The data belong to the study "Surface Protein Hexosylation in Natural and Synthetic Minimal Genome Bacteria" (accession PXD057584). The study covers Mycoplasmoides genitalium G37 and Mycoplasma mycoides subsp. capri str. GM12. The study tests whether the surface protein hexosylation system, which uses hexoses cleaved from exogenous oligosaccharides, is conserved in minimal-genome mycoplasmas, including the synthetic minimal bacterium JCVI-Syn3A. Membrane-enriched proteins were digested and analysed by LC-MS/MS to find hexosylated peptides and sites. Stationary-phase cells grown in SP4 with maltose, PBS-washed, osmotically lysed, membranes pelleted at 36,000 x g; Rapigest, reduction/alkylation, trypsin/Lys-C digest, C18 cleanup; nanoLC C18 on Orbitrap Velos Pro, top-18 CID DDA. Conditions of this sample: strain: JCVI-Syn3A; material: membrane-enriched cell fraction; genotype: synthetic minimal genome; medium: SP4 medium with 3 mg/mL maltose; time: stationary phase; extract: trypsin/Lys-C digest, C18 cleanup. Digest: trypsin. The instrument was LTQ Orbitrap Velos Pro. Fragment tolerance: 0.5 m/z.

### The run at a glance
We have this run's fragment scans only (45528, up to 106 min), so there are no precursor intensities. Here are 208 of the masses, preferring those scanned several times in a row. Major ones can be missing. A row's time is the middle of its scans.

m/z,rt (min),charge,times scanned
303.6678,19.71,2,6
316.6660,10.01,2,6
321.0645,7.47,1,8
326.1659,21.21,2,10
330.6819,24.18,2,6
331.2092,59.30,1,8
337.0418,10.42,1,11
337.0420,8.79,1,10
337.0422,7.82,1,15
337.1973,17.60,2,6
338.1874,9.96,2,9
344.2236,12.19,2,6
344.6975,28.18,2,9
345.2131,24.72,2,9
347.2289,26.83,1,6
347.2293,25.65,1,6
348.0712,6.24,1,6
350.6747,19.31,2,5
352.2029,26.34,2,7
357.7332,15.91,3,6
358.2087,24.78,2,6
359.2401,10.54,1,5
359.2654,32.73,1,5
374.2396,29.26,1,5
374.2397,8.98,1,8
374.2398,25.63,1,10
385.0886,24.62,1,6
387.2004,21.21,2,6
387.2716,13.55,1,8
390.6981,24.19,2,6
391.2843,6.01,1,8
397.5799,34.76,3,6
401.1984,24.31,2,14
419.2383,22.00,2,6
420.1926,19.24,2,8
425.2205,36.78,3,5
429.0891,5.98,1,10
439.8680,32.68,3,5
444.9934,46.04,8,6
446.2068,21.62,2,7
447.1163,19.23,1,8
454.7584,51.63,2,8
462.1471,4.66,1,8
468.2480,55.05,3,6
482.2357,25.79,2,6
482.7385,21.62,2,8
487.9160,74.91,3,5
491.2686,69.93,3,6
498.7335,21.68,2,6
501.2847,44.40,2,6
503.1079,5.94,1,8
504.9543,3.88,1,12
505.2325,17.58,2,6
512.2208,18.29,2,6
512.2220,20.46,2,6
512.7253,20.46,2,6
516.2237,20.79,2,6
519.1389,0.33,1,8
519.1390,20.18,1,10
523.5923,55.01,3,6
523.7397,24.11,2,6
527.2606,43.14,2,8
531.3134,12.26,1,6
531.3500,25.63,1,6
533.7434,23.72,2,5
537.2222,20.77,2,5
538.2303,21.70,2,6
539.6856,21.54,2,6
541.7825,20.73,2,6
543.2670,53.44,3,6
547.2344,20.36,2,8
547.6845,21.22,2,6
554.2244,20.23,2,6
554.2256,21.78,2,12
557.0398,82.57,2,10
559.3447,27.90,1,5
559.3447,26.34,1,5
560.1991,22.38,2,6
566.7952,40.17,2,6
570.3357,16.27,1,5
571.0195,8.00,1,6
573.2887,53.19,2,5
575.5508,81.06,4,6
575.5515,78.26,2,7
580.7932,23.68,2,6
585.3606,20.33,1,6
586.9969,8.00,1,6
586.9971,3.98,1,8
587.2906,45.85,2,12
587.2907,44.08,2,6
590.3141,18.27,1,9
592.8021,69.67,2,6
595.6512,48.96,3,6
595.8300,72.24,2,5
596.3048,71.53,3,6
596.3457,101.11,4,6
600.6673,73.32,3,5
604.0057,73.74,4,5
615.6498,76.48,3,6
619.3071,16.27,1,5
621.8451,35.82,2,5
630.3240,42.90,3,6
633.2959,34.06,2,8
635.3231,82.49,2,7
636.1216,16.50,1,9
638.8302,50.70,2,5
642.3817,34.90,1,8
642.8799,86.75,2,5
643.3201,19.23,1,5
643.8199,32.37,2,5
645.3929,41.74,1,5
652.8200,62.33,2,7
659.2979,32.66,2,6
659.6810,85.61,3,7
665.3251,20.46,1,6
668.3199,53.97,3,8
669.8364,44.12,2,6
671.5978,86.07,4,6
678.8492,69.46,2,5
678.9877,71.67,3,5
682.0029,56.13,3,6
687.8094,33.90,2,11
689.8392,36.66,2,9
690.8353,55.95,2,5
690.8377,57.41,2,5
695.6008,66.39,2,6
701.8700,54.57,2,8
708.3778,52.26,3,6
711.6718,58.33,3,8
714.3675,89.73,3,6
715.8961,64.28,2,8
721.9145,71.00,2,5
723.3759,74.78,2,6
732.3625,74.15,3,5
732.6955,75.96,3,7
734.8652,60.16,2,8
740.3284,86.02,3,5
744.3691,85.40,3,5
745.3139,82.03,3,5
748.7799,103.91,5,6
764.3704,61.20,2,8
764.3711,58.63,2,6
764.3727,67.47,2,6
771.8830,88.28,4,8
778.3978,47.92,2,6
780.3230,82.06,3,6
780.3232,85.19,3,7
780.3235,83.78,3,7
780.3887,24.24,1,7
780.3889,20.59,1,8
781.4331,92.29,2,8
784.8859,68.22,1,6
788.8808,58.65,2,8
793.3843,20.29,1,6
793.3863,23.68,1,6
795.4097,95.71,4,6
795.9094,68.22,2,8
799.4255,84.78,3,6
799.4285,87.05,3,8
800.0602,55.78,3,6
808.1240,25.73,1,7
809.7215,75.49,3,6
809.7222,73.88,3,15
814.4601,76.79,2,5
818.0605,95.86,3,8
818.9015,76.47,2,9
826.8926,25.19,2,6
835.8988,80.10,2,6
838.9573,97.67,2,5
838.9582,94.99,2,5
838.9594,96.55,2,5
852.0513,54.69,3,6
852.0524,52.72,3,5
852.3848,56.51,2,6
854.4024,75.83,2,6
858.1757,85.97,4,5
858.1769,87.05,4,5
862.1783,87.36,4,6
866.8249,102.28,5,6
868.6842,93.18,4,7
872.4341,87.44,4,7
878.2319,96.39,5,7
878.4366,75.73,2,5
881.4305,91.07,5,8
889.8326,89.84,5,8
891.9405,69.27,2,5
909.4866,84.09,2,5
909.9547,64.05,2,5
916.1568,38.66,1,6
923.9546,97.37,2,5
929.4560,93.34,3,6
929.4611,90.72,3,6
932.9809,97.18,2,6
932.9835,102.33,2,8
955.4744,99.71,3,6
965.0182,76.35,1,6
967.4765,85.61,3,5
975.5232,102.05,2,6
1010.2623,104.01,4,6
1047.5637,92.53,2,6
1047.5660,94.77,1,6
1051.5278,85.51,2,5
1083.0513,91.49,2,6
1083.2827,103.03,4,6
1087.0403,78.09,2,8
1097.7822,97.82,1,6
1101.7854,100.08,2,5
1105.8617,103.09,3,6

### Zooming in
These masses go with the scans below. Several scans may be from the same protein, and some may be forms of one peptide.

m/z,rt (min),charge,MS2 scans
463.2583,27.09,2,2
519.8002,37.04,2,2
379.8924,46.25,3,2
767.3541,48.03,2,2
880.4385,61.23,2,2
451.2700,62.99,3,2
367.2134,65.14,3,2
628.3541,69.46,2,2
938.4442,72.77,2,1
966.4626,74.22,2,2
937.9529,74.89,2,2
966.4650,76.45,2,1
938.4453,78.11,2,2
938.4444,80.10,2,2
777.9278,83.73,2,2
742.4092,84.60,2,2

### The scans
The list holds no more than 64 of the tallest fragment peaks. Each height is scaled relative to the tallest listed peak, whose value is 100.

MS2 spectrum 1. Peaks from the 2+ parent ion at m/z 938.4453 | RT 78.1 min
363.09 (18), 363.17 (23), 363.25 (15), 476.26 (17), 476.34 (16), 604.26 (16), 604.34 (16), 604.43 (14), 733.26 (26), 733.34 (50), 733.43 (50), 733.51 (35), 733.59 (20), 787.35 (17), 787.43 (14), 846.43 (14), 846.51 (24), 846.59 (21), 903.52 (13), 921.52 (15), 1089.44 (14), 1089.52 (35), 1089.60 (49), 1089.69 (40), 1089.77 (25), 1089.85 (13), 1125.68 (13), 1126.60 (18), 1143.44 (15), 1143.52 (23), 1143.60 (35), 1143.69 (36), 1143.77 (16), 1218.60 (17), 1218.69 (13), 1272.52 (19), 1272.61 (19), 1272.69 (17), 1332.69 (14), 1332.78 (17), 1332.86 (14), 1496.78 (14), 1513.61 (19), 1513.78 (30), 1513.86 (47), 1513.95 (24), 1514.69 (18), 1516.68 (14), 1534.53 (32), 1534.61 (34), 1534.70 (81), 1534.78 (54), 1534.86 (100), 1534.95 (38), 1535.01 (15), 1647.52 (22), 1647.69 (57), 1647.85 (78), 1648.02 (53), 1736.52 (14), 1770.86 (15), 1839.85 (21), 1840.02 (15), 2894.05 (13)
Ions assigned: 363.17 = y3, 476.26 = y4, 604.26 = y5, 733.43 = y6, 846.51 = y7, 1089.60 = y9, 1218.60 = y10, 1332.78 = y11, 1534.86 = y13, 1647.85 = y14, 787.35 = b7, 1143.69 = b10, 1272.61 = b11, 1513.86 = b13, 1516.68 = y13-H2O, 1125.68 = b10-H2O, 1126.60 = b10-NH3, 1496.78 = b13-NH3
Candidates, best first: {"DLISDNEDQIQ(deam)QITDK": "almost certain"}

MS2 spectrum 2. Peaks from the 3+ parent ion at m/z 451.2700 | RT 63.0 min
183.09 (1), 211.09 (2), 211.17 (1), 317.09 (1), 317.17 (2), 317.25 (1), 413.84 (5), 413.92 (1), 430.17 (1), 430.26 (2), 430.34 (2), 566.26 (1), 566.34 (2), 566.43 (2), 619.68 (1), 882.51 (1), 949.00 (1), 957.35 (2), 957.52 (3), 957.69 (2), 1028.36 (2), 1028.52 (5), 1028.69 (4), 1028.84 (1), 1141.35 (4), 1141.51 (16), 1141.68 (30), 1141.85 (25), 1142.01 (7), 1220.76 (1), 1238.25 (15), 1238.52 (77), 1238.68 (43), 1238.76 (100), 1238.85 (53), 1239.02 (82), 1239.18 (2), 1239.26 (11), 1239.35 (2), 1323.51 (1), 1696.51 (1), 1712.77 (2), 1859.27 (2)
Ions assigned: 957.52 = y8, 1028.52 = y9, 1141.68 = y10, 1238.76 = y11, 413.84 = y11+++, 211.17 = b2
Candidates, best first: {"IPIAPLTEDVRK": "highly likely"}

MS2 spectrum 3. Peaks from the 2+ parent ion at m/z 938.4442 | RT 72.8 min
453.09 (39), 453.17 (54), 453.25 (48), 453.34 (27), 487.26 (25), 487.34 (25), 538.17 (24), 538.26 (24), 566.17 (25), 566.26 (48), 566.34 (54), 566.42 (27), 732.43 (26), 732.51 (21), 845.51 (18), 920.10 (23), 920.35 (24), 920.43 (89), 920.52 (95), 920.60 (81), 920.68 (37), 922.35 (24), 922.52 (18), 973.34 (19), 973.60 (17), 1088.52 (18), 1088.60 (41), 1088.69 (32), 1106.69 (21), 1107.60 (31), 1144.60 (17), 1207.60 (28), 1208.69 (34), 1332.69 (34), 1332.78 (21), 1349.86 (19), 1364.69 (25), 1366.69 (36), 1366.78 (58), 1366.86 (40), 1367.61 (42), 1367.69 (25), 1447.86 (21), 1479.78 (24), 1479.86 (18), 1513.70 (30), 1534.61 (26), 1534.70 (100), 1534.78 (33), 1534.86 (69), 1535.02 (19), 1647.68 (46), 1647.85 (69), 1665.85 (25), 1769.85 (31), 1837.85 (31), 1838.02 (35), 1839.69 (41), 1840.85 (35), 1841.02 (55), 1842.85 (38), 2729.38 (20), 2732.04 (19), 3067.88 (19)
Same precursor as scan 1, but 5 min earlier. A modification may sit on another residue here, which would move the fragments between the two sites. The peaks in common include scan 1's b13, y11, y13 and y14.
Ions assigned: 732.43 = y6, 845.51 = y7, 973.60 = y8, 487.26 = y8++, 1088.60 = y9, 1332.69 = y11, 1447.86 = y12, 1534.70 = y13, 1647.85 = y14, 1144.60 = b10, 1513.70 = b13
Candidates, best first: {"DLISDN(deam)EDQIQQITDK": "highly likely"}

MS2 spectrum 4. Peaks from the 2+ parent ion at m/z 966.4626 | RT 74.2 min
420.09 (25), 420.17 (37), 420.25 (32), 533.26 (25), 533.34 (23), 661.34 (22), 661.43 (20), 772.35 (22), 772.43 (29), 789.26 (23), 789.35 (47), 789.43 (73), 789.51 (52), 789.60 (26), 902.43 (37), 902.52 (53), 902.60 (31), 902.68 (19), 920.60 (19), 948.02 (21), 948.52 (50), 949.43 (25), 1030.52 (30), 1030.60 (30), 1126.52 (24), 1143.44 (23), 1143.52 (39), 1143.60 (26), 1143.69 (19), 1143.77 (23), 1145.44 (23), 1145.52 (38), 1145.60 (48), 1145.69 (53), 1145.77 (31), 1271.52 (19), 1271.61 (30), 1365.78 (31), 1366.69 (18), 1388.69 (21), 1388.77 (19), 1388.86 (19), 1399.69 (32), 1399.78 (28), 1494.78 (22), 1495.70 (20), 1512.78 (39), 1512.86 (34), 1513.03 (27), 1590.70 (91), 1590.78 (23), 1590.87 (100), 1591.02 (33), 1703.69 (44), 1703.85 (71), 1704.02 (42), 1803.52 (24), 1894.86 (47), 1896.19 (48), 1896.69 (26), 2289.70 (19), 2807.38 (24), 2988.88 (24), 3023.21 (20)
Relative to scan 1, the neutral mass is about 56.03 Da heavier. The peaks in common include scan 1's b10. Moved by the same mass: scan 1's y6 to 789.43, y7 to 902.60, y9 to 1145.69, y11 to 1388.69, y13 to 1590.87.
Ions assigned: 420.17 = y3, 533.26 = y4, 661.34 = y5, 789.43 = y6, 902.60 = y7, 1030.60 = y8, 1145.69 = y9, 1388.69 = y11, 1590.87 = y13, 1703.85 = y14, 1143.52 = b10, 1271.61 = b11, 1399.69 = b12, 1512.78 = b13, 772.43 = y6-NH3, 1126.52 = b10-NH3, 1494.78 = b13-H2O
Candidates, best first: {"DLISDNEDQIQQITD(cam)K": "more likely than not"}

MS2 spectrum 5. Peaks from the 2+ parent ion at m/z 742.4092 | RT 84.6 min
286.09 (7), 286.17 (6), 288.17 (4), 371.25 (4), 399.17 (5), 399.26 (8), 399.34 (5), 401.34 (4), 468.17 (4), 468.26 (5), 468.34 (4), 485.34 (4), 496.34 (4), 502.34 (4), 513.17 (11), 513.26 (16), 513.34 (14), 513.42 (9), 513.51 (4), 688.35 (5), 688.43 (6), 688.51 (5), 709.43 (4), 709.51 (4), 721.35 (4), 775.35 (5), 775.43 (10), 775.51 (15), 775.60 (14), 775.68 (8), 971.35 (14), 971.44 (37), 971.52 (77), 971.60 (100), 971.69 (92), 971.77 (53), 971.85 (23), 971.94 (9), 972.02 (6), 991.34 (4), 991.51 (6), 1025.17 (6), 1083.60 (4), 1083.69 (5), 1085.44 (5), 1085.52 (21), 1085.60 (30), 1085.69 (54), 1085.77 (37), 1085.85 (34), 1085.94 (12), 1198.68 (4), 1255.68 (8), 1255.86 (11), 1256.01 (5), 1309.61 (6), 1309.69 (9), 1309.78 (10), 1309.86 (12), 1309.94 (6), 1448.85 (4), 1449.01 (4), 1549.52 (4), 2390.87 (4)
Ions assigned: 288.17 = y2, 401.34 = y3, 502.34 = y4, 688.43 = y6, 775.51 = y7, 971.60 = y9, 1085.69 = y10, 1198.68 = y11, 1255.86 = y12, 286.09 = b3, 399.26 = b4, 513.26 = b5, 709.51 = b7, 1083.69 = b11, 1309.86 = b13, 496.34 = b5-NH3, 371.25 = a4
Candidates, best first: {"DLGLNPVSDATLIR": "almost certain"}

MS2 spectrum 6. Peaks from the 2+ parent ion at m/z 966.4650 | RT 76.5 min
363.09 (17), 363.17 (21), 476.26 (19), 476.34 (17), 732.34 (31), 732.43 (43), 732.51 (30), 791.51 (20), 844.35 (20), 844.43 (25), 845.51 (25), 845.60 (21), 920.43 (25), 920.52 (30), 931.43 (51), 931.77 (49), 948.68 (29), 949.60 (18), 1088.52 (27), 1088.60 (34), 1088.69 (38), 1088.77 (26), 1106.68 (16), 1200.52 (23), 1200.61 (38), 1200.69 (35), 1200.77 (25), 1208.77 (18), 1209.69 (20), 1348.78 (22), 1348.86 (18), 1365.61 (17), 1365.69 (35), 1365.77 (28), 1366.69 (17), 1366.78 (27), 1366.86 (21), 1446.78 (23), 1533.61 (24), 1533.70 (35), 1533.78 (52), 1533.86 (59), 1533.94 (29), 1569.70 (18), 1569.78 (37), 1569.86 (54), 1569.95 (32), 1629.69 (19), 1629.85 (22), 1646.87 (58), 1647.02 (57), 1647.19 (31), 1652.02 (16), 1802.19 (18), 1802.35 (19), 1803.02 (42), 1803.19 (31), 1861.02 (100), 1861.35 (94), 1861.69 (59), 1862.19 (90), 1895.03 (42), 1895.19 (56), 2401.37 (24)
Ions assigned: 363.17 = y3, 476.26 = y4, 732.43 = y6, 845.51 = y7, 1088.69 = y9, 1446.78 = y12, 1533.86 = y13, 1646.87 = y14, 844.43 = b7, 1200.61 = b10, 1569.86 = b13, 1629.85 = y14-NH3
Candidates, best first: {"(cam)-DLISDNEDQIQQITDK": "less likely", "D(cam)LISDNEDQIQQITDK": "less likely"}
These differ only in where the modification sits.

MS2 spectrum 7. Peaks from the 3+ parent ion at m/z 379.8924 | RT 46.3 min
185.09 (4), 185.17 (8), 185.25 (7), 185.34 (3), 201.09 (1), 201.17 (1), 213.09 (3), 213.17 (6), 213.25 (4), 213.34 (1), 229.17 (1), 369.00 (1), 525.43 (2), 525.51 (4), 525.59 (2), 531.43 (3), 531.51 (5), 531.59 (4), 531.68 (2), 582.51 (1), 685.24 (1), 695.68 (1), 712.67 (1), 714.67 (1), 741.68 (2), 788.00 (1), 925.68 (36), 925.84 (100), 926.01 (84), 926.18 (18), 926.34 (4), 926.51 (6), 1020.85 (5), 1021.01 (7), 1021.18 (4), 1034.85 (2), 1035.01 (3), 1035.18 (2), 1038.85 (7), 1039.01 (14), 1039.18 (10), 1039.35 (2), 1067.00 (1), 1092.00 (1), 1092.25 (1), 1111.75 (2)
Ions assigned: none
Candidates, best first: no reliable match

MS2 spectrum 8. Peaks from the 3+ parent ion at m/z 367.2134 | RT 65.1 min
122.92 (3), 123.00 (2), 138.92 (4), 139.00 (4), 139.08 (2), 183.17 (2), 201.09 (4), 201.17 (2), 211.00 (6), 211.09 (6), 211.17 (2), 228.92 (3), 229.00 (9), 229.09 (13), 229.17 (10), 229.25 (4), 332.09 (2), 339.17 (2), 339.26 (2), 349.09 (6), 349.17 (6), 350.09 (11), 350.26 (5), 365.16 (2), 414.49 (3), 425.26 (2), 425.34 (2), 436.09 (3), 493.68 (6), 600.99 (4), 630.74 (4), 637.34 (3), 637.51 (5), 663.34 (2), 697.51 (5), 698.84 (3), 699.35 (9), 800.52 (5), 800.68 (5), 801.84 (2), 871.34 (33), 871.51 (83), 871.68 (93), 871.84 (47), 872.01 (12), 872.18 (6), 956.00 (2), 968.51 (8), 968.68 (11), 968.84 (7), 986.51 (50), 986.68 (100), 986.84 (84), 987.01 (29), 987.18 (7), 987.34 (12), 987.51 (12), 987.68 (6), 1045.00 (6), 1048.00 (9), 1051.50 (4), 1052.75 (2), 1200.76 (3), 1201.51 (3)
Ions assigned: 425.34 = y3, 637.51 = y5, 800.68 = y6, 871.68 = y7, 986.68 = y8, 229.09 = b2, 968.68 = y8-H2O, 211.17 = b2-H2O, 201.17 = a2, 801.84 = y6 iso1
Candidates, best first: {"IDAYVIHLR": "highly likely"}

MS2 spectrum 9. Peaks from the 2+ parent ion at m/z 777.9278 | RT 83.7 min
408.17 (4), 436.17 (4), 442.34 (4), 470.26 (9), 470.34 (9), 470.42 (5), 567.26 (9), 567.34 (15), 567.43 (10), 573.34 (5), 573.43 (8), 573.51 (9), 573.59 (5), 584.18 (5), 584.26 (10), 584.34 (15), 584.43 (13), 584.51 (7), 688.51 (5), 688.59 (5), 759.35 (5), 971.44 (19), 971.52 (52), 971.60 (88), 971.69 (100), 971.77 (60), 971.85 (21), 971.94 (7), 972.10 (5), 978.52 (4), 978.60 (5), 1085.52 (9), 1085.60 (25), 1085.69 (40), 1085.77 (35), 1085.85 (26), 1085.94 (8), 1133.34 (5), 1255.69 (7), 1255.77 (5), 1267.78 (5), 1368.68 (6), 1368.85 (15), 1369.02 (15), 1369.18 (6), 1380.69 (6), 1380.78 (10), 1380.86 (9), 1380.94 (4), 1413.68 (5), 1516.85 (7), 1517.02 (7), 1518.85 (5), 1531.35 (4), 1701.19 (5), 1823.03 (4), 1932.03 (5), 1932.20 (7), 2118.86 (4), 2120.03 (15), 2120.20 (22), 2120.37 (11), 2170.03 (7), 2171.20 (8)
Against scan 5, this peptide measures about 71.04 Da heavier. Recurring here: that scan's y6, y9, y10 and y12. Moved by the same mass: scan 5's b4 to 470.34 (b5 here), b5 to 584.34 (b6 here), b13 to 1380.78 (b14 here), y4 to 573.51 (y5 here).
Ions assigned: 573.51 = y5, 688.51 = y6, 971.69 = y9, 1085.69 = y10, 1255.69 = y12, 1369.02 = y13, 470.34 = b5, 584.34 = b6, 1267.78 = b13, 1380.78 = b14, 567.34 = b6-NH3, 442.34 = a5
Candidates, best first: {"ADLGLNPVSDATLIR": "highly likely"}

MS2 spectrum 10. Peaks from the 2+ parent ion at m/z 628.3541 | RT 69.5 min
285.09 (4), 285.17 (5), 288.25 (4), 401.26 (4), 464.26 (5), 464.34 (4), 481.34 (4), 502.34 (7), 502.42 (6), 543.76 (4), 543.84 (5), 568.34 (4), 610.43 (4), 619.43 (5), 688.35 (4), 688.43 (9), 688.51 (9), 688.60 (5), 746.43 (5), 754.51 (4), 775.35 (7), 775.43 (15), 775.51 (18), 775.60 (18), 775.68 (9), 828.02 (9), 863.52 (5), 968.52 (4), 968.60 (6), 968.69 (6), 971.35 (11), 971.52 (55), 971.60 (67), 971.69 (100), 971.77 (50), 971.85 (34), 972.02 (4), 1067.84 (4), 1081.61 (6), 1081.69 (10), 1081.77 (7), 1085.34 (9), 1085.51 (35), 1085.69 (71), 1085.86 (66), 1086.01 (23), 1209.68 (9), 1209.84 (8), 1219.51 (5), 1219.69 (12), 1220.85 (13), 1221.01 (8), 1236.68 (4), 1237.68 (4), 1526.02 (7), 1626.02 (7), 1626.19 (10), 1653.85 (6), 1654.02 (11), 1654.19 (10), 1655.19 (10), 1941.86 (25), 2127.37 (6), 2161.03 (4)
Compared with scan 5, this peptide measures about 228.11 Da lighter. Shared peaks include scan 5's y2, y3, y4, y6, y7, y9 and y10. Moved by the same mass: that scan's b5 to 285.17 (b3 here), b7 to 481.34 (b5 here), b13 to 1081.69 (b11 here).
Ions assigned: 288.25 = y2, 401.26 = y3, 502.34 = y4, 688.43 = y6, 775.51 = y7, 971.69 = y9, 1085.69 = y10, 285.17 = b3, 481.34 = b5, 568.34 = b6, 754.51 = b8, 968.69 = b10, 1081.69 = b11, 1067.84 = y10-H2O, 464.26 = b5-NH3, 619.43 = precursor-H2O++
Candidates, best first: {"GLNPVSDATLIR": "highly likely"}

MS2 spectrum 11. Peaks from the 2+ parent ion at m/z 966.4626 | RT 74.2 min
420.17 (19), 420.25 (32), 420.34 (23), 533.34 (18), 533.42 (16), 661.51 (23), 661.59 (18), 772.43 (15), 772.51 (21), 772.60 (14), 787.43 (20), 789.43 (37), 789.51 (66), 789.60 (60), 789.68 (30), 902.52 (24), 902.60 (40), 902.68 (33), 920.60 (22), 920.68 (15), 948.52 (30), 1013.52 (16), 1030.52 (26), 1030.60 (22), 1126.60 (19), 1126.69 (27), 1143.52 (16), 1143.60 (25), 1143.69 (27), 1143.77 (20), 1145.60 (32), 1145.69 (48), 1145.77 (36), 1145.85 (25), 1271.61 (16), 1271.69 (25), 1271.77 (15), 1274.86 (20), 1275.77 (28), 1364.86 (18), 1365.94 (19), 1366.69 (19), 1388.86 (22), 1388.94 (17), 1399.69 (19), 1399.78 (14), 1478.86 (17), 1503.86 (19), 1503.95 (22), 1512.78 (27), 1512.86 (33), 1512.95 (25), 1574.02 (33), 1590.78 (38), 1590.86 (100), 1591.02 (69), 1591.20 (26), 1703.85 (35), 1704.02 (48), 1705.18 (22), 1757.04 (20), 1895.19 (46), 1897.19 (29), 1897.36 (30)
Relative to scan 1, the neutral mass is about 56.03 Da heavier. Shared peaks include scan 1's b7 and b10. Moved by the same mass: scan 1's y6 to 789.51, y7 to 902.68, y9 to 1145.69, y10 to 1274.86, y11 to 1388.86.
Ions assigned: 420.25 = y3, 533.34 = y4, 661.51 = y5, 789.51 = y6, 902.68 = y7, 1145.69 = y9, 1274.86 = y10, 1388.86 = y11, 1503.95 = y12, 1590.86 = y13, 1704.02 = y14, 787.43 = b7, 1143.69 = b10, 1271.69 = b11, 1399.69 = b12, 1512.86 = b13, 772.51 = y6-NH3, 1126.69 = b10-NH3, 1013.52 = b9-NH3 or y8-NH3, 1030.52 = b9 or y8, 1705.18 = y14 iso1
Candidates, best first: {"DLISDNEDQIQQITD(cam)K": "more likely than not"}

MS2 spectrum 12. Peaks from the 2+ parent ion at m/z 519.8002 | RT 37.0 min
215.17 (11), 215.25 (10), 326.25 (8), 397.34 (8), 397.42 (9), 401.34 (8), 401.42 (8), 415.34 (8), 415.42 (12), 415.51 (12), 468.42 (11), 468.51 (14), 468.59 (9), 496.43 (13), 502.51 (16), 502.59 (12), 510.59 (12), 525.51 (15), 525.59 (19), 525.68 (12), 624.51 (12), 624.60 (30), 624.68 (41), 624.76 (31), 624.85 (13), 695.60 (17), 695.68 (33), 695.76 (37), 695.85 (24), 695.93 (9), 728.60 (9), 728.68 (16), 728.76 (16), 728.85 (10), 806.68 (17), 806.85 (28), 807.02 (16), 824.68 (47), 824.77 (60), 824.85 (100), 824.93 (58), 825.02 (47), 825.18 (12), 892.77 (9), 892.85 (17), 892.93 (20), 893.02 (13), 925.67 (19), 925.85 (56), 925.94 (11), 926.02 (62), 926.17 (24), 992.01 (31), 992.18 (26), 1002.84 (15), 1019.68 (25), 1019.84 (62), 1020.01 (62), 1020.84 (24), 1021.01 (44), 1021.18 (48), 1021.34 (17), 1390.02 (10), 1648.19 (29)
Ions assigned: 468.51 = y4, 525.59 = y5, 624.68 = y6, 695.76 = y7, 824.85 = y8, 925.85 = y9, 215.25 = b2, 415.42 = b4, 892.93 = b9, 806.85 = y8-H2O, 326.25 = b3-H2O, 397.42 = y3 or b4-H2O
Candidates, best first: {"ITEAVGAIHK": "highly likely"}

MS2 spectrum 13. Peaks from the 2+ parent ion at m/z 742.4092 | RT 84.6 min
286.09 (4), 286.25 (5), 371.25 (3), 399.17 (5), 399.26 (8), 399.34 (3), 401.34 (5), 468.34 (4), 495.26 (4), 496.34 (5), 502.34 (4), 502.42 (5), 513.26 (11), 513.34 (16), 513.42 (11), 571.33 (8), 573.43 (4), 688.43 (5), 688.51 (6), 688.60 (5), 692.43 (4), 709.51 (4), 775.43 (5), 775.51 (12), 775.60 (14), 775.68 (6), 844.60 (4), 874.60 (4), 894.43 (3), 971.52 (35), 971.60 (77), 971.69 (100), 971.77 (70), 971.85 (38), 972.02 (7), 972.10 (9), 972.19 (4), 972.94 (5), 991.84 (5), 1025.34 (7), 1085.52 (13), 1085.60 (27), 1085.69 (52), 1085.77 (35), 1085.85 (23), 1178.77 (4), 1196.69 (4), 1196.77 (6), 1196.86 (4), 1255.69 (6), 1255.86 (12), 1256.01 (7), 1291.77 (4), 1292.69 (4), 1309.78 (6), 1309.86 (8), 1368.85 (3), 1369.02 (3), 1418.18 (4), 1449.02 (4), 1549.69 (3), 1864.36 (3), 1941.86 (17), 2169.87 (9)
The same precursor as scan 5 and at about the same time. Shared peaks include that scan's b13, y3, y4, y6, y7, y9, y10 and y12.
Ions assigned: 401.34 = y3, 502.42 = y4, 573.43 = y5, 688.51 = y6, 775.60 = y7, 874.60 = y8, 971.69 = y9, 1085.69 = y10, 1255.86 = y12, 1369.02 = y13, 286.25 = b3, 399.26 = b4, 513.34 = b5, 709.51 = b7, 1196.77 = b12, 1309.86 = b13, 495.26 = b5-H2O, 496.34 = b5-NH3, 692.43 = b7-NH3, 894.43 = b9-NH3, 1178.77 = b12-H2O, 1291.77 = b13-H2O, 1292.69 = b13-NH3, 371.25 = a4
Candidates, best first: {"DLGLNPVSDATLIR": "almost certain"}

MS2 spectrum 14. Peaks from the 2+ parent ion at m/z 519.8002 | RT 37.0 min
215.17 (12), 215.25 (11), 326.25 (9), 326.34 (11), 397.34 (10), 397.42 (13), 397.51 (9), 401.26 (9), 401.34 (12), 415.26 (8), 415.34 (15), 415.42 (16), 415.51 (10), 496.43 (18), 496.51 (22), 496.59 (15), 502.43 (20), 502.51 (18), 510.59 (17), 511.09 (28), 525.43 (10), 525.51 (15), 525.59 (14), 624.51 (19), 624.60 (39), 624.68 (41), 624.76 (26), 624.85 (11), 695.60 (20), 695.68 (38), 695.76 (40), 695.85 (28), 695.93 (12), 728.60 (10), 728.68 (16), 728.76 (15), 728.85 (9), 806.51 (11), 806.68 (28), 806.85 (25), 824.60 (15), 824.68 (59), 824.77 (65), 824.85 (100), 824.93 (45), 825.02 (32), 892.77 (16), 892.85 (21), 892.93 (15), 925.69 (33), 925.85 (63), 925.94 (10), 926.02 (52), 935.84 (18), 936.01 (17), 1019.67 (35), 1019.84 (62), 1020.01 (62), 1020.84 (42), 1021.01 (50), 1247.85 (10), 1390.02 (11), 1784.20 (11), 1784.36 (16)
Same precursor as scan 12 and at about the same time. The peaks in common include scan 12's b2, b4, b9, y5, y6, y7, y8 and y9.
Ions assigned: 525.51 = y5, 624.68 = y6, 695.76 = y7, 824.85 = y8, 925.85 = y9, 215.25 = b2, 415.42 = b4, 892.85 = b9, 806.68 = y8-H2O, 326.34 = b3-H2O, 496.51 = b5-H2O, 397.34 = y3 or b4-H2O, 511.09 = precursor-H2O++
Candidates, best first: {"ITEAVGAIHK": "highly likely"}

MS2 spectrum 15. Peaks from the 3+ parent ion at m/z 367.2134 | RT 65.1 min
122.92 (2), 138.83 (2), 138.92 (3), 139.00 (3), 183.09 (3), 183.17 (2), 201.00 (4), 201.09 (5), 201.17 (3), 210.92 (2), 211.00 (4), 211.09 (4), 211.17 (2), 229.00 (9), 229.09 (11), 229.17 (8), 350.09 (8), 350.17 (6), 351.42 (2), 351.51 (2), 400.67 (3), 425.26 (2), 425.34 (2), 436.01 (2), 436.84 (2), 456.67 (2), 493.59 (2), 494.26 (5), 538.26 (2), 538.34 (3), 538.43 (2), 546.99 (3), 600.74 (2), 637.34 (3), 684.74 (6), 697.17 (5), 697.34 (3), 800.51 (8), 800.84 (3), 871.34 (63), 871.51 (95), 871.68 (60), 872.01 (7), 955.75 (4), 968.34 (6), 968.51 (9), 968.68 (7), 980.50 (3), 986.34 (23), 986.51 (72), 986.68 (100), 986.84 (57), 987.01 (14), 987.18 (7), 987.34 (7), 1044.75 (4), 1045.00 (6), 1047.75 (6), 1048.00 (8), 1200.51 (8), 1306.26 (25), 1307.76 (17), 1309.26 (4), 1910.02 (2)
The same precursor as scan 8 and at about the same time. Recurring here: scan 8's b2, y3, y5, y6, y7 and y8.
Ions assigned: 425.34 = y3, 538.34 = y4, 637.34 = y5, 800.51 = y6, 400.67 = y6++, 871.51 = y7, 986.68 = y8, 494.26 = y8++, 229.09 = b2, 968.51 = y8-H2O, 211.00 = b2-H2O, 201.09 = a2
Candidates, best first: {"IDAYVIHLR": "highly likely"}

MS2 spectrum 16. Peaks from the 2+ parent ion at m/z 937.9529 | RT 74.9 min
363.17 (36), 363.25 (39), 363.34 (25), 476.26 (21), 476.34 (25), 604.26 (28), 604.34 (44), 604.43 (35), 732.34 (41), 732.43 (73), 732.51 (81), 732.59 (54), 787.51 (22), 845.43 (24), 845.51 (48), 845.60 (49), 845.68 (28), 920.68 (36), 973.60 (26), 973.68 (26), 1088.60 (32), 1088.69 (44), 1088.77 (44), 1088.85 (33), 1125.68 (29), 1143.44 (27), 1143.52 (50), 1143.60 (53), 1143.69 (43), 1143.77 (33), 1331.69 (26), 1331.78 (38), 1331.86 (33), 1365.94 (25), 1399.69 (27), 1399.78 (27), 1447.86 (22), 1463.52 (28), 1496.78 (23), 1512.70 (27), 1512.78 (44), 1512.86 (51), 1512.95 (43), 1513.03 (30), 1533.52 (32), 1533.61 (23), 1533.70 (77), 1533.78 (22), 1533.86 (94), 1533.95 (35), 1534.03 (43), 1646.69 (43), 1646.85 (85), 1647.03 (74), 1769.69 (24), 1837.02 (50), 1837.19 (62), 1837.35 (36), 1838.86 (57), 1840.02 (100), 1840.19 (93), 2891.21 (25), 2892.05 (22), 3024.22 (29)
Against scan 3, this peptide measures about 0.98 Da lighter. The peaks in common include scan 3's y6, y7, y8 and y9.
Ions assigned: 363.25 = y3, 476.34 = y4, 604.34 = y5, 732.51 = y6, 845.60 = y7, 973.60 = y8, 1088.69 = y9, 1331.78 = y11, 1533.86 = y13, 1646.85 = y14, 787.51 = b7, 1143.60 = b10, 1399.69 = b12, 1512.86 = b13, 1125.68 = b10-H2O
Candidates, best first: {"DLISDNEDQIQQITDK": "almost certain"}

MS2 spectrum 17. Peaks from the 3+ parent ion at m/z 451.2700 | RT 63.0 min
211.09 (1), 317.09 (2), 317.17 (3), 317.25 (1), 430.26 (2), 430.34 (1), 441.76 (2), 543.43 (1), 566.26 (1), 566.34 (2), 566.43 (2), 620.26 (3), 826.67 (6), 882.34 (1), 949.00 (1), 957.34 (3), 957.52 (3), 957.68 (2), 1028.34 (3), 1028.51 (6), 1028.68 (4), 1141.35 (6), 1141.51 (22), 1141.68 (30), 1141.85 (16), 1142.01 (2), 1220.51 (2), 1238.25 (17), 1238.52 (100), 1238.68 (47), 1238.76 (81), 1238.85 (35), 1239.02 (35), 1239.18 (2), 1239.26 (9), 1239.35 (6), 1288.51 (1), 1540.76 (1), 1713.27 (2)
The same precursor as scan 2 and at about the same time. Shared peaks include scan 2's b2, y8, y9, y10 and y11.
Ions assigned: 957.52 = y8, 1028.51 = y9, 1141.68 = y10, 1238.52 = y11, 620.26 = y11++, 211.09 = b2
Candidates, best first: {"IPIAPLTEDVRK": "highly likely"}

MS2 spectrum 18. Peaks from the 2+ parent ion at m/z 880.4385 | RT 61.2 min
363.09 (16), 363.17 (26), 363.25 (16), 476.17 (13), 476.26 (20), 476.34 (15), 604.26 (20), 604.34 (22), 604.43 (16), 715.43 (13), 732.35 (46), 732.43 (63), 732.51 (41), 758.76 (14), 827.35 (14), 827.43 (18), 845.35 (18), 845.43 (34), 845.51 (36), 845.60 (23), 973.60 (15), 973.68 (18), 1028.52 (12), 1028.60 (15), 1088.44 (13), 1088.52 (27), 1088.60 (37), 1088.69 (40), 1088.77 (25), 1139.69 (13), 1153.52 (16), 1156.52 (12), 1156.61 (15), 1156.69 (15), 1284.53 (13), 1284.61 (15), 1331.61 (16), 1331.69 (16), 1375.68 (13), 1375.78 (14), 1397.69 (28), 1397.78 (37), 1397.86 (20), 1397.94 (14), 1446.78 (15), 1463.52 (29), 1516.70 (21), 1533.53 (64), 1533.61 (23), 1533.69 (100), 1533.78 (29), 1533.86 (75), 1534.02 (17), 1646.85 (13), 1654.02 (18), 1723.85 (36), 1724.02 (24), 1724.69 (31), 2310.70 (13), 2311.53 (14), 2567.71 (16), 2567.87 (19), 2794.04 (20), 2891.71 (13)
Against scan 16, this peptide measures about 115.03 Da lighter. Shared peaks include that scan's y5, y6, y7, y8, y9, y11, y13 and y14. Shifted by that mass: that scan's b10 to 1028.60 (b9 here), b12 to 1284.61 (b11 here), b13 to 1397.78 (b12 here).
Ions assigned: 363.17 = y3, 476.26 = y4, 604.34 = y5, 732.43 = y6, 845.51 = y7, 973.68 = y8, 1088.69 = y9, 1331.69 = y11, 1446.78 = y12, 1533.69 = y13, 1646.85 = y14, 1028.60 = b9, 1156.69 = b10, 1284.61 = b11, 1397.78 = b12, 715.43 = y6-NH3, 827.43 = y7-H2O, 1516.70 = y13-NH3, 1139.69 = b10-NH3
Candidates, best first: {"LISDNEDQIQQITDK": "almost certain"}

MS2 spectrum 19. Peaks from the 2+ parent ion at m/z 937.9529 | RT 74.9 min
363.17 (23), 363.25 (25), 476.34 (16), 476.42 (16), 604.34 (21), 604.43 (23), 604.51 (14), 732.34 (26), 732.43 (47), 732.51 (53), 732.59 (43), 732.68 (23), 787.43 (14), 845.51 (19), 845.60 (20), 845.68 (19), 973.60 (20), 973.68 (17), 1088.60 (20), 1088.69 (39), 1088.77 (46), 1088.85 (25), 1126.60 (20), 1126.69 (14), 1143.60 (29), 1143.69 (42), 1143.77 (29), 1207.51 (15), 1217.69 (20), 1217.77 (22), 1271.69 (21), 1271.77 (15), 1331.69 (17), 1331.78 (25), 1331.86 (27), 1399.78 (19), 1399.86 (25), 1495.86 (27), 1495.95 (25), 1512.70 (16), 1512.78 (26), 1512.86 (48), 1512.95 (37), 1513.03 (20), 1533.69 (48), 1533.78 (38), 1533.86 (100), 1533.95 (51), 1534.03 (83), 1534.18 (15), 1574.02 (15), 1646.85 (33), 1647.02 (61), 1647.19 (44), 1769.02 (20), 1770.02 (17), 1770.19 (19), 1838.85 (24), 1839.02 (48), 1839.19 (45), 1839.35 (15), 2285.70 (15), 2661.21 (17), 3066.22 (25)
The same precursor as scan 16 and at about the same time. Shared peaks include scan 16's y5, y6, y7, y8, y9, y11, y13 and y14.
Ions assigned: 363.25 = y3, 476.42 = y4, 604.43 = y5, 732.51 = y6, 845.60 = y7, 973.60 = y8, 1088.77 = y9, 1217.77 = y10, 1331.86 = y11, 1533.86 = y13, 1647.02 = y14, 787.43 = b7, 1143.69 = b10, 1271.69 = b11, 1399.86 = b12, 1512.86 = b13, 1126.60 = b10-NH3, 1495.86 = b13-NH3
Candidates, best first: {"DLISDNEDQIQQITDK": "almost certain"}

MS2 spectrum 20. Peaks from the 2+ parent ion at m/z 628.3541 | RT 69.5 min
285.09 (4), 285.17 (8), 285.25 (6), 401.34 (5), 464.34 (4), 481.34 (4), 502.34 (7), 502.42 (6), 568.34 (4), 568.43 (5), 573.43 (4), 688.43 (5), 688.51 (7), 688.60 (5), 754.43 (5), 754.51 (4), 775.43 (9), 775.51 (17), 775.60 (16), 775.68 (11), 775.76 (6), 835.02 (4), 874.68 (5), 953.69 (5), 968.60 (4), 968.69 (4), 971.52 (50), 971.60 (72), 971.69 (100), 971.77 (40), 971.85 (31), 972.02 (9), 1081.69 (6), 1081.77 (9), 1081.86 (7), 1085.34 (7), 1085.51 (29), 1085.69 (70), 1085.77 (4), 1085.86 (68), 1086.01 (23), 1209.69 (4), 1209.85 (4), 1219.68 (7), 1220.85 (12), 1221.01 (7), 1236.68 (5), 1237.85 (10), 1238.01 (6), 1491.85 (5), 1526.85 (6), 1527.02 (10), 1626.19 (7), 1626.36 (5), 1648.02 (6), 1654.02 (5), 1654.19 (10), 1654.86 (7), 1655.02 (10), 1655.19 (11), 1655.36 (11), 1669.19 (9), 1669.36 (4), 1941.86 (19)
Same precursor as scan 10 and at about the same time. Recurring here: scan 10's b10, b11, y3, y4, y6, y7, y9 and y10.
Ions assigned: 401.34 = y3, 502.34 = y4, 573.43 = y5, 688.51 = y6, 775.51 = y7, 874.68 = y8, 971.69 = y9, 1085.69 = y10, 285.17 = b3, 481.34 = b5, 568.43 = b6, 754.43 = b8, 968.60 = b10, 1081.77 = b11, 953.69 = y9-H2O, 464.34 = b5-NH3
Candidates, best first: {"GLNPVSDATLIR": "highly likely"}

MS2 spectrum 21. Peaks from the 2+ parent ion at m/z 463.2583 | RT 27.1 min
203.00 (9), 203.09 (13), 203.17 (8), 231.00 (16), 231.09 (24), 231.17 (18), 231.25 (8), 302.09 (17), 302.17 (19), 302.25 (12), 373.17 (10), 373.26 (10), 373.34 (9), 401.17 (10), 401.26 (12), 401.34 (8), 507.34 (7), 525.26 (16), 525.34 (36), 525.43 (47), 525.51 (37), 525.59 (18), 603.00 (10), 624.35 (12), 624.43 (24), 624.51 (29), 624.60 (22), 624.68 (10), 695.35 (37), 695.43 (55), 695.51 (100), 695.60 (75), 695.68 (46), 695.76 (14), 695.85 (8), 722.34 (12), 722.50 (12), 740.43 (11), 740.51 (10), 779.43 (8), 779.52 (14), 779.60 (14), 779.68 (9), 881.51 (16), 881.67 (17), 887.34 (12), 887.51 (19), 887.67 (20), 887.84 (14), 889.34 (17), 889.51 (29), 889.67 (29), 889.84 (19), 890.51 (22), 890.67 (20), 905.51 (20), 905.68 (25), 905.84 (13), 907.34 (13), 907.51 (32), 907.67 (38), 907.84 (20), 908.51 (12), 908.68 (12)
Against scan 12, this peptide measures about 113.08 Da lighter. Recurring here: scan 12's y5, y6 and y7. Shifted by that mass: that scan's b4 to 302.17 (b3 here), b9 to 779.60 (b8 here).
Ions assigned: 525.43 = y5, 624.51 = y6, 695.51 = y7, 231.09 = b2, 302.17 = b3, 401.26 = b4, 779.60 = b8, 507.34 = y5-H2O, 203.09 = a2
Candidates, best first: {"TEAVGAIHK": "about even"}

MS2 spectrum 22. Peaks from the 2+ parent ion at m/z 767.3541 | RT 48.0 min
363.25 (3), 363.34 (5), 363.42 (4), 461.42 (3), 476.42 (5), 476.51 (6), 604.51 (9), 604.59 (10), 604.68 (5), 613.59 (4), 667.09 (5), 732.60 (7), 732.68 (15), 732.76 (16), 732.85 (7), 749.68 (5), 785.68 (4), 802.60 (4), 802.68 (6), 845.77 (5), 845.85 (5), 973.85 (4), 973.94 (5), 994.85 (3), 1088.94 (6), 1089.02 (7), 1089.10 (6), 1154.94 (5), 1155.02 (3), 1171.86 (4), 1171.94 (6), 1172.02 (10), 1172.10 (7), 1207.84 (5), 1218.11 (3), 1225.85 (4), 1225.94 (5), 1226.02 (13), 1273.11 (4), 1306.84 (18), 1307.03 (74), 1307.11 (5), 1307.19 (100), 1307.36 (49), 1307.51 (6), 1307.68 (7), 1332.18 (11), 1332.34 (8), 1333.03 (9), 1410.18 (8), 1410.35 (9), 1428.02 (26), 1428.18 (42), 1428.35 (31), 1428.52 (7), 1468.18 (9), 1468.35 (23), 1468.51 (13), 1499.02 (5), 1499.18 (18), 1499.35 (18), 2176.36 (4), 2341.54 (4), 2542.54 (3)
Relative to scan 18, the neutral mass is about 226.17 Da lighter. Recurring here: scan 18's y3, y4, y5, y6, y7, y8 and y9. Moved by the same mass: scan 18's b9 to 802.68 (b7 here), b12 to 1171.94 (b10 here).
Ions assigned: 363.34 = y3, 476.51 = y4, 604.59 = y5, 732.76 = y6, 845.77 = y7, 973.94 = y8, 1089.02 = y9, 802.68 = b7, 1171.94 = b10, 785.68 = b7-NH3
Candidates, best first: {"SDNEDQIQQITDK": "more likely than not"}

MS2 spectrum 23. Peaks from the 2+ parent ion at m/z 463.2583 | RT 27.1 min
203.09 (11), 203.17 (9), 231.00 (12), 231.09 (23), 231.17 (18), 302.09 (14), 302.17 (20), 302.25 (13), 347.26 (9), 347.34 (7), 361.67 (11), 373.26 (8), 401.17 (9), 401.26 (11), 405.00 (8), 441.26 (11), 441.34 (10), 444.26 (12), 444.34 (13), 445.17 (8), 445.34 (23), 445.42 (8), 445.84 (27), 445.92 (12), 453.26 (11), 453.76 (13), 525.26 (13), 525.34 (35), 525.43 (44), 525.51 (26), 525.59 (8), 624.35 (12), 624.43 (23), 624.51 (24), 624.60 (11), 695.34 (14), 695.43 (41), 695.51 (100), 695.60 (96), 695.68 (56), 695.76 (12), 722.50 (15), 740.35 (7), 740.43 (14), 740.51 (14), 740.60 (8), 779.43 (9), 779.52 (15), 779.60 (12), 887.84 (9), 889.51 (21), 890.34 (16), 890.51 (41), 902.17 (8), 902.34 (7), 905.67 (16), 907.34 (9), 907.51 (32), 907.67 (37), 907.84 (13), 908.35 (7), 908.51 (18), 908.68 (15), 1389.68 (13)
Relative to scan 12, the neutral mass is about 113.08 Da lighter. The peaks in common include scan 12's y5, y6 and y7. Moved by the same mass: that scan's b4 to 302.17 (b3 here), b9 to 779.52 (b8 here).
Ions assigned: 525.43 = y5, 624.51 = y6, 695.51 = y7, 231.09 = b2, 302.17 = b3, 401.26 = b4, 779.52 = b8, 203.09 = a2
Candidates, best first: {"TEAVGAIHK": "about even"}

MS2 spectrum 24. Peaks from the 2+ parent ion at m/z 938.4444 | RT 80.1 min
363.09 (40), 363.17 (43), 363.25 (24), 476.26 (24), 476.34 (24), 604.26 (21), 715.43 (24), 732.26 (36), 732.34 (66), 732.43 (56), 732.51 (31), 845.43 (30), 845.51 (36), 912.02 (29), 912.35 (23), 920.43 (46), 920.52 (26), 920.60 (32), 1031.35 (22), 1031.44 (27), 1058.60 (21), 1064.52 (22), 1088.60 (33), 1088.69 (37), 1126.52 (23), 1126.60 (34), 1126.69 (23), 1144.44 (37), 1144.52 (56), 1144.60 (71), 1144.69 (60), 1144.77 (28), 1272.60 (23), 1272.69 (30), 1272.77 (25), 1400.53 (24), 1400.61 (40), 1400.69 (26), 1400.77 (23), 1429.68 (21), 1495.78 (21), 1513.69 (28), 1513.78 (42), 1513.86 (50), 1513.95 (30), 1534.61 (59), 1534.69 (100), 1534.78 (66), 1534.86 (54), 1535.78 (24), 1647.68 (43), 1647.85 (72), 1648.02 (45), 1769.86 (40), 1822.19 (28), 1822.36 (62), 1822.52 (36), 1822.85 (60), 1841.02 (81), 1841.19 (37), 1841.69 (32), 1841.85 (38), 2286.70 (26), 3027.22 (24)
Same precursor as scan 3, but 7 min later. The peaks in common include scan 3's b10, b13, y6, y7, y9, y13 and y14.
Ions assigned: 363.17 = y3, 476.34 = y4, 604.26 = y5, 732.34 = y6, 845.51 = y7, 1088.69 = y9, 1534.69 = y13, 1647.85 = y14, 1031.44 = b9, 1144.60 = b10, 1272.69 = b11, 1400.61 = b12, 1513.86 = b13, 1429.68 = y12-H2O, 1126.60 = b10-H2O, 1495.78 = b13-H2O, 715.43 = y6-NH3 or y12-H2O++
Candidates, best first: {"DLISDN(deam)EDQIQQITDK": "highly likely"}

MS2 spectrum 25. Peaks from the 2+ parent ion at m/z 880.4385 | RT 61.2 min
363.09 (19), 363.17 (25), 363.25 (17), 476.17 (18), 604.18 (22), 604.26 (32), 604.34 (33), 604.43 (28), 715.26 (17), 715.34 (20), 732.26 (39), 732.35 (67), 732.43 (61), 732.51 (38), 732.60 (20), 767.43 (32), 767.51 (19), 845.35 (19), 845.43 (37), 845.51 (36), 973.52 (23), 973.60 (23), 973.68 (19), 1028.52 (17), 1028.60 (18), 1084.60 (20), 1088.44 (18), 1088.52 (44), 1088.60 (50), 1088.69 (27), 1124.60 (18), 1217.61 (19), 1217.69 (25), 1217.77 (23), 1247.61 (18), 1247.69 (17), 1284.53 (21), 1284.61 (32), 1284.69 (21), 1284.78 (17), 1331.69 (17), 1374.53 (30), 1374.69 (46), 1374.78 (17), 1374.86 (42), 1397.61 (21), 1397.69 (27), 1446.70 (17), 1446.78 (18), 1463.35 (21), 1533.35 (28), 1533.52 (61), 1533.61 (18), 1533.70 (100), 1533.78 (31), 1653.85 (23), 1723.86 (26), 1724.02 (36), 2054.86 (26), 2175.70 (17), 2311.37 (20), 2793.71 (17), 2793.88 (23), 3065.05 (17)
Same precursor as scan 18 and at about the same time. The peaks in common include that scan's y5, y6, y7, y8, y9, y11, y12 and y13.
Ions assigned: 363.17 = y3, 476.17 = y4, 604.34 = y5, 732.35 = y6, 845.43 = y7, 973.52 = y8, 1088.60 = y9, 1217.69 = y10, 1331.69 = y11, 1446.78 = y12, 1533.70 = y13, 767.43 = y13++, 1028.60 = b9, 1284.61 = b11, 1397.69 = b12, 715.34 = y6-NH3
Candidates, best first: {"LISDNEDQIQQITDK": "almost certain"}

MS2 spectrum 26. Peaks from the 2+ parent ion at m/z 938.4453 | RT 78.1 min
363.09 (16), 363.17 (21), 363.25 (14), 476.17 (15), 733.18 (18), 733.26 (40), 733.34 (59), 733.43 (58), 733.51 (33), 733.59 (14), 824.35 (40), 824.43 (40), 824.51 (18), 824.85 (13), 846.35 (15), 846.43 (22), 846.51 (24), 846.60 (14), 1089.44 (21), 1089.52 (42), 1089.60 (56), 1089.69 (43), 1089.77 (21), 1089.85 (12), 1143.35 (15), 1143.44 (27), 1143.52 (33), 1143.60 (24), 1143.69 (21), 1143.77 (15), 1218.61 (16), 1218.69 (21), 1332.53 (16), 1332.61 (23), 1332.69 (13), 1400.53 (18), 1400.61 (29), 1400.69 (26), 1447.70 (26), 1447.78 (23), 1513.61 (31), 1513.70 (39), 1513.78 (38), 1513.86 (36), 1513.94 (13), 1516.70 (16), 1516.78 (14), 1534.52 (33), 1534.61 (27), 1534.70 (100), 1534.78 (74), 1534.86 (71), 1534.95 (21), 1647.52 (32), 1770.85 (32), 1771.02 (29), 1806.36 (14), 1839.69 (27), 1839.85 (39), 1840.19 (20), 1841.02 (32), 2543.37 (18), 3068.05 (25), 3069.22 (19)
Same precursor as scan 1 and at about the same time. A modification may sit on another residue here, which would move the fragments between the two sites. Shared peaks include that scan's y4, y6, y7, y9, y10, y11, y13 and y14.
Ions assigned: 363.17 = y3, 476.17 = y4, 733.34 = y6, 846.51 = y7, 1089.60 = y9, 1218.69 = y10, 1332.61 = y11, 1447.70 = y12, 1534.70 = y13, 1647.52 = y14, 824.43 = y14++, 1143.52 = b10, 1400.61 = b12, 1513.70 = b13, 1516.70 = y13-H2O
Candidates, best first: {"DLISDNEDQIQQ(deam)ITDK": "about even", "DLISDNEDQIQ(deam)QITDK": "about even"}
These differ only in where the modification sits.

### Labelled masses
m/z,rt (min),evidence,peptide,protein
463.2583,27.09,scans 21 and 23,TEAVGAIHK (uncertain),"frr, if the peptide is right"
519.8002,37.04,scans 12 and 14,ITEAVGAIHK,frr
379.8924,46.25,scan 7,unassigned,-
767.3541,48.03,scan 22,SDNEDQIQQITDK (uncertain),"frr, if the peptide is right"
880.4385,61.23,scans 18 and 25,LISDNEDQIQQITDK,frr
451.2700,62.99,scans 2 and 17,IPIAPLTEDVRK,frr
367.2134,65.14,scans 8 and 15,IDAYVIHLR,frr
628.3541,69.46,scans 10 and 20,GLNPVSDATLIR,frr
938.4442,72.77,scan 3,DLISDN(deam)EDQIQQITDK,frr
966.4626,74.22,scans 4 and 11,DLISDNEDQIQQITD(cam)K (uncertain),"frr, if the peptide is right"
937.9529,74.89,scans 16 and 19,DLISDNEDQIQQITDK,frr
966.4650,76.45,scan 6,(cam)-DLISDNEDQIQQITDK (only a guess),"frr, if the peptide is right"
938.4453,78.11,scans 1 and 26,DLISDNEDQIQ(deam)QITDK,frr
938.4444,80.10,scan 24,DLISDN(deam)EDQIQQITDK,frr
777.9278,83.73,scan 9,ADLGLNPVSDATLIR,frr
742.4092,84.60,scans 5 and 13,DLGLNPVSDATLIR,frr

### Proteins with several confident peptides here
- Scans 1, 2, 3, 5, 8, 9, 10, 12, 13, 14, 15, 16, 17, 18, 19, 20, 24, 25 and 26: 8 peptides of Ribosome-recycling factor (frr, P61306, Mycoplasma mycoides). These scans cover residues 17-25, 75-111 and 148-163 of its 182 residues. Scans 4, 6, 11, 21, 22 and 23 may belong here too.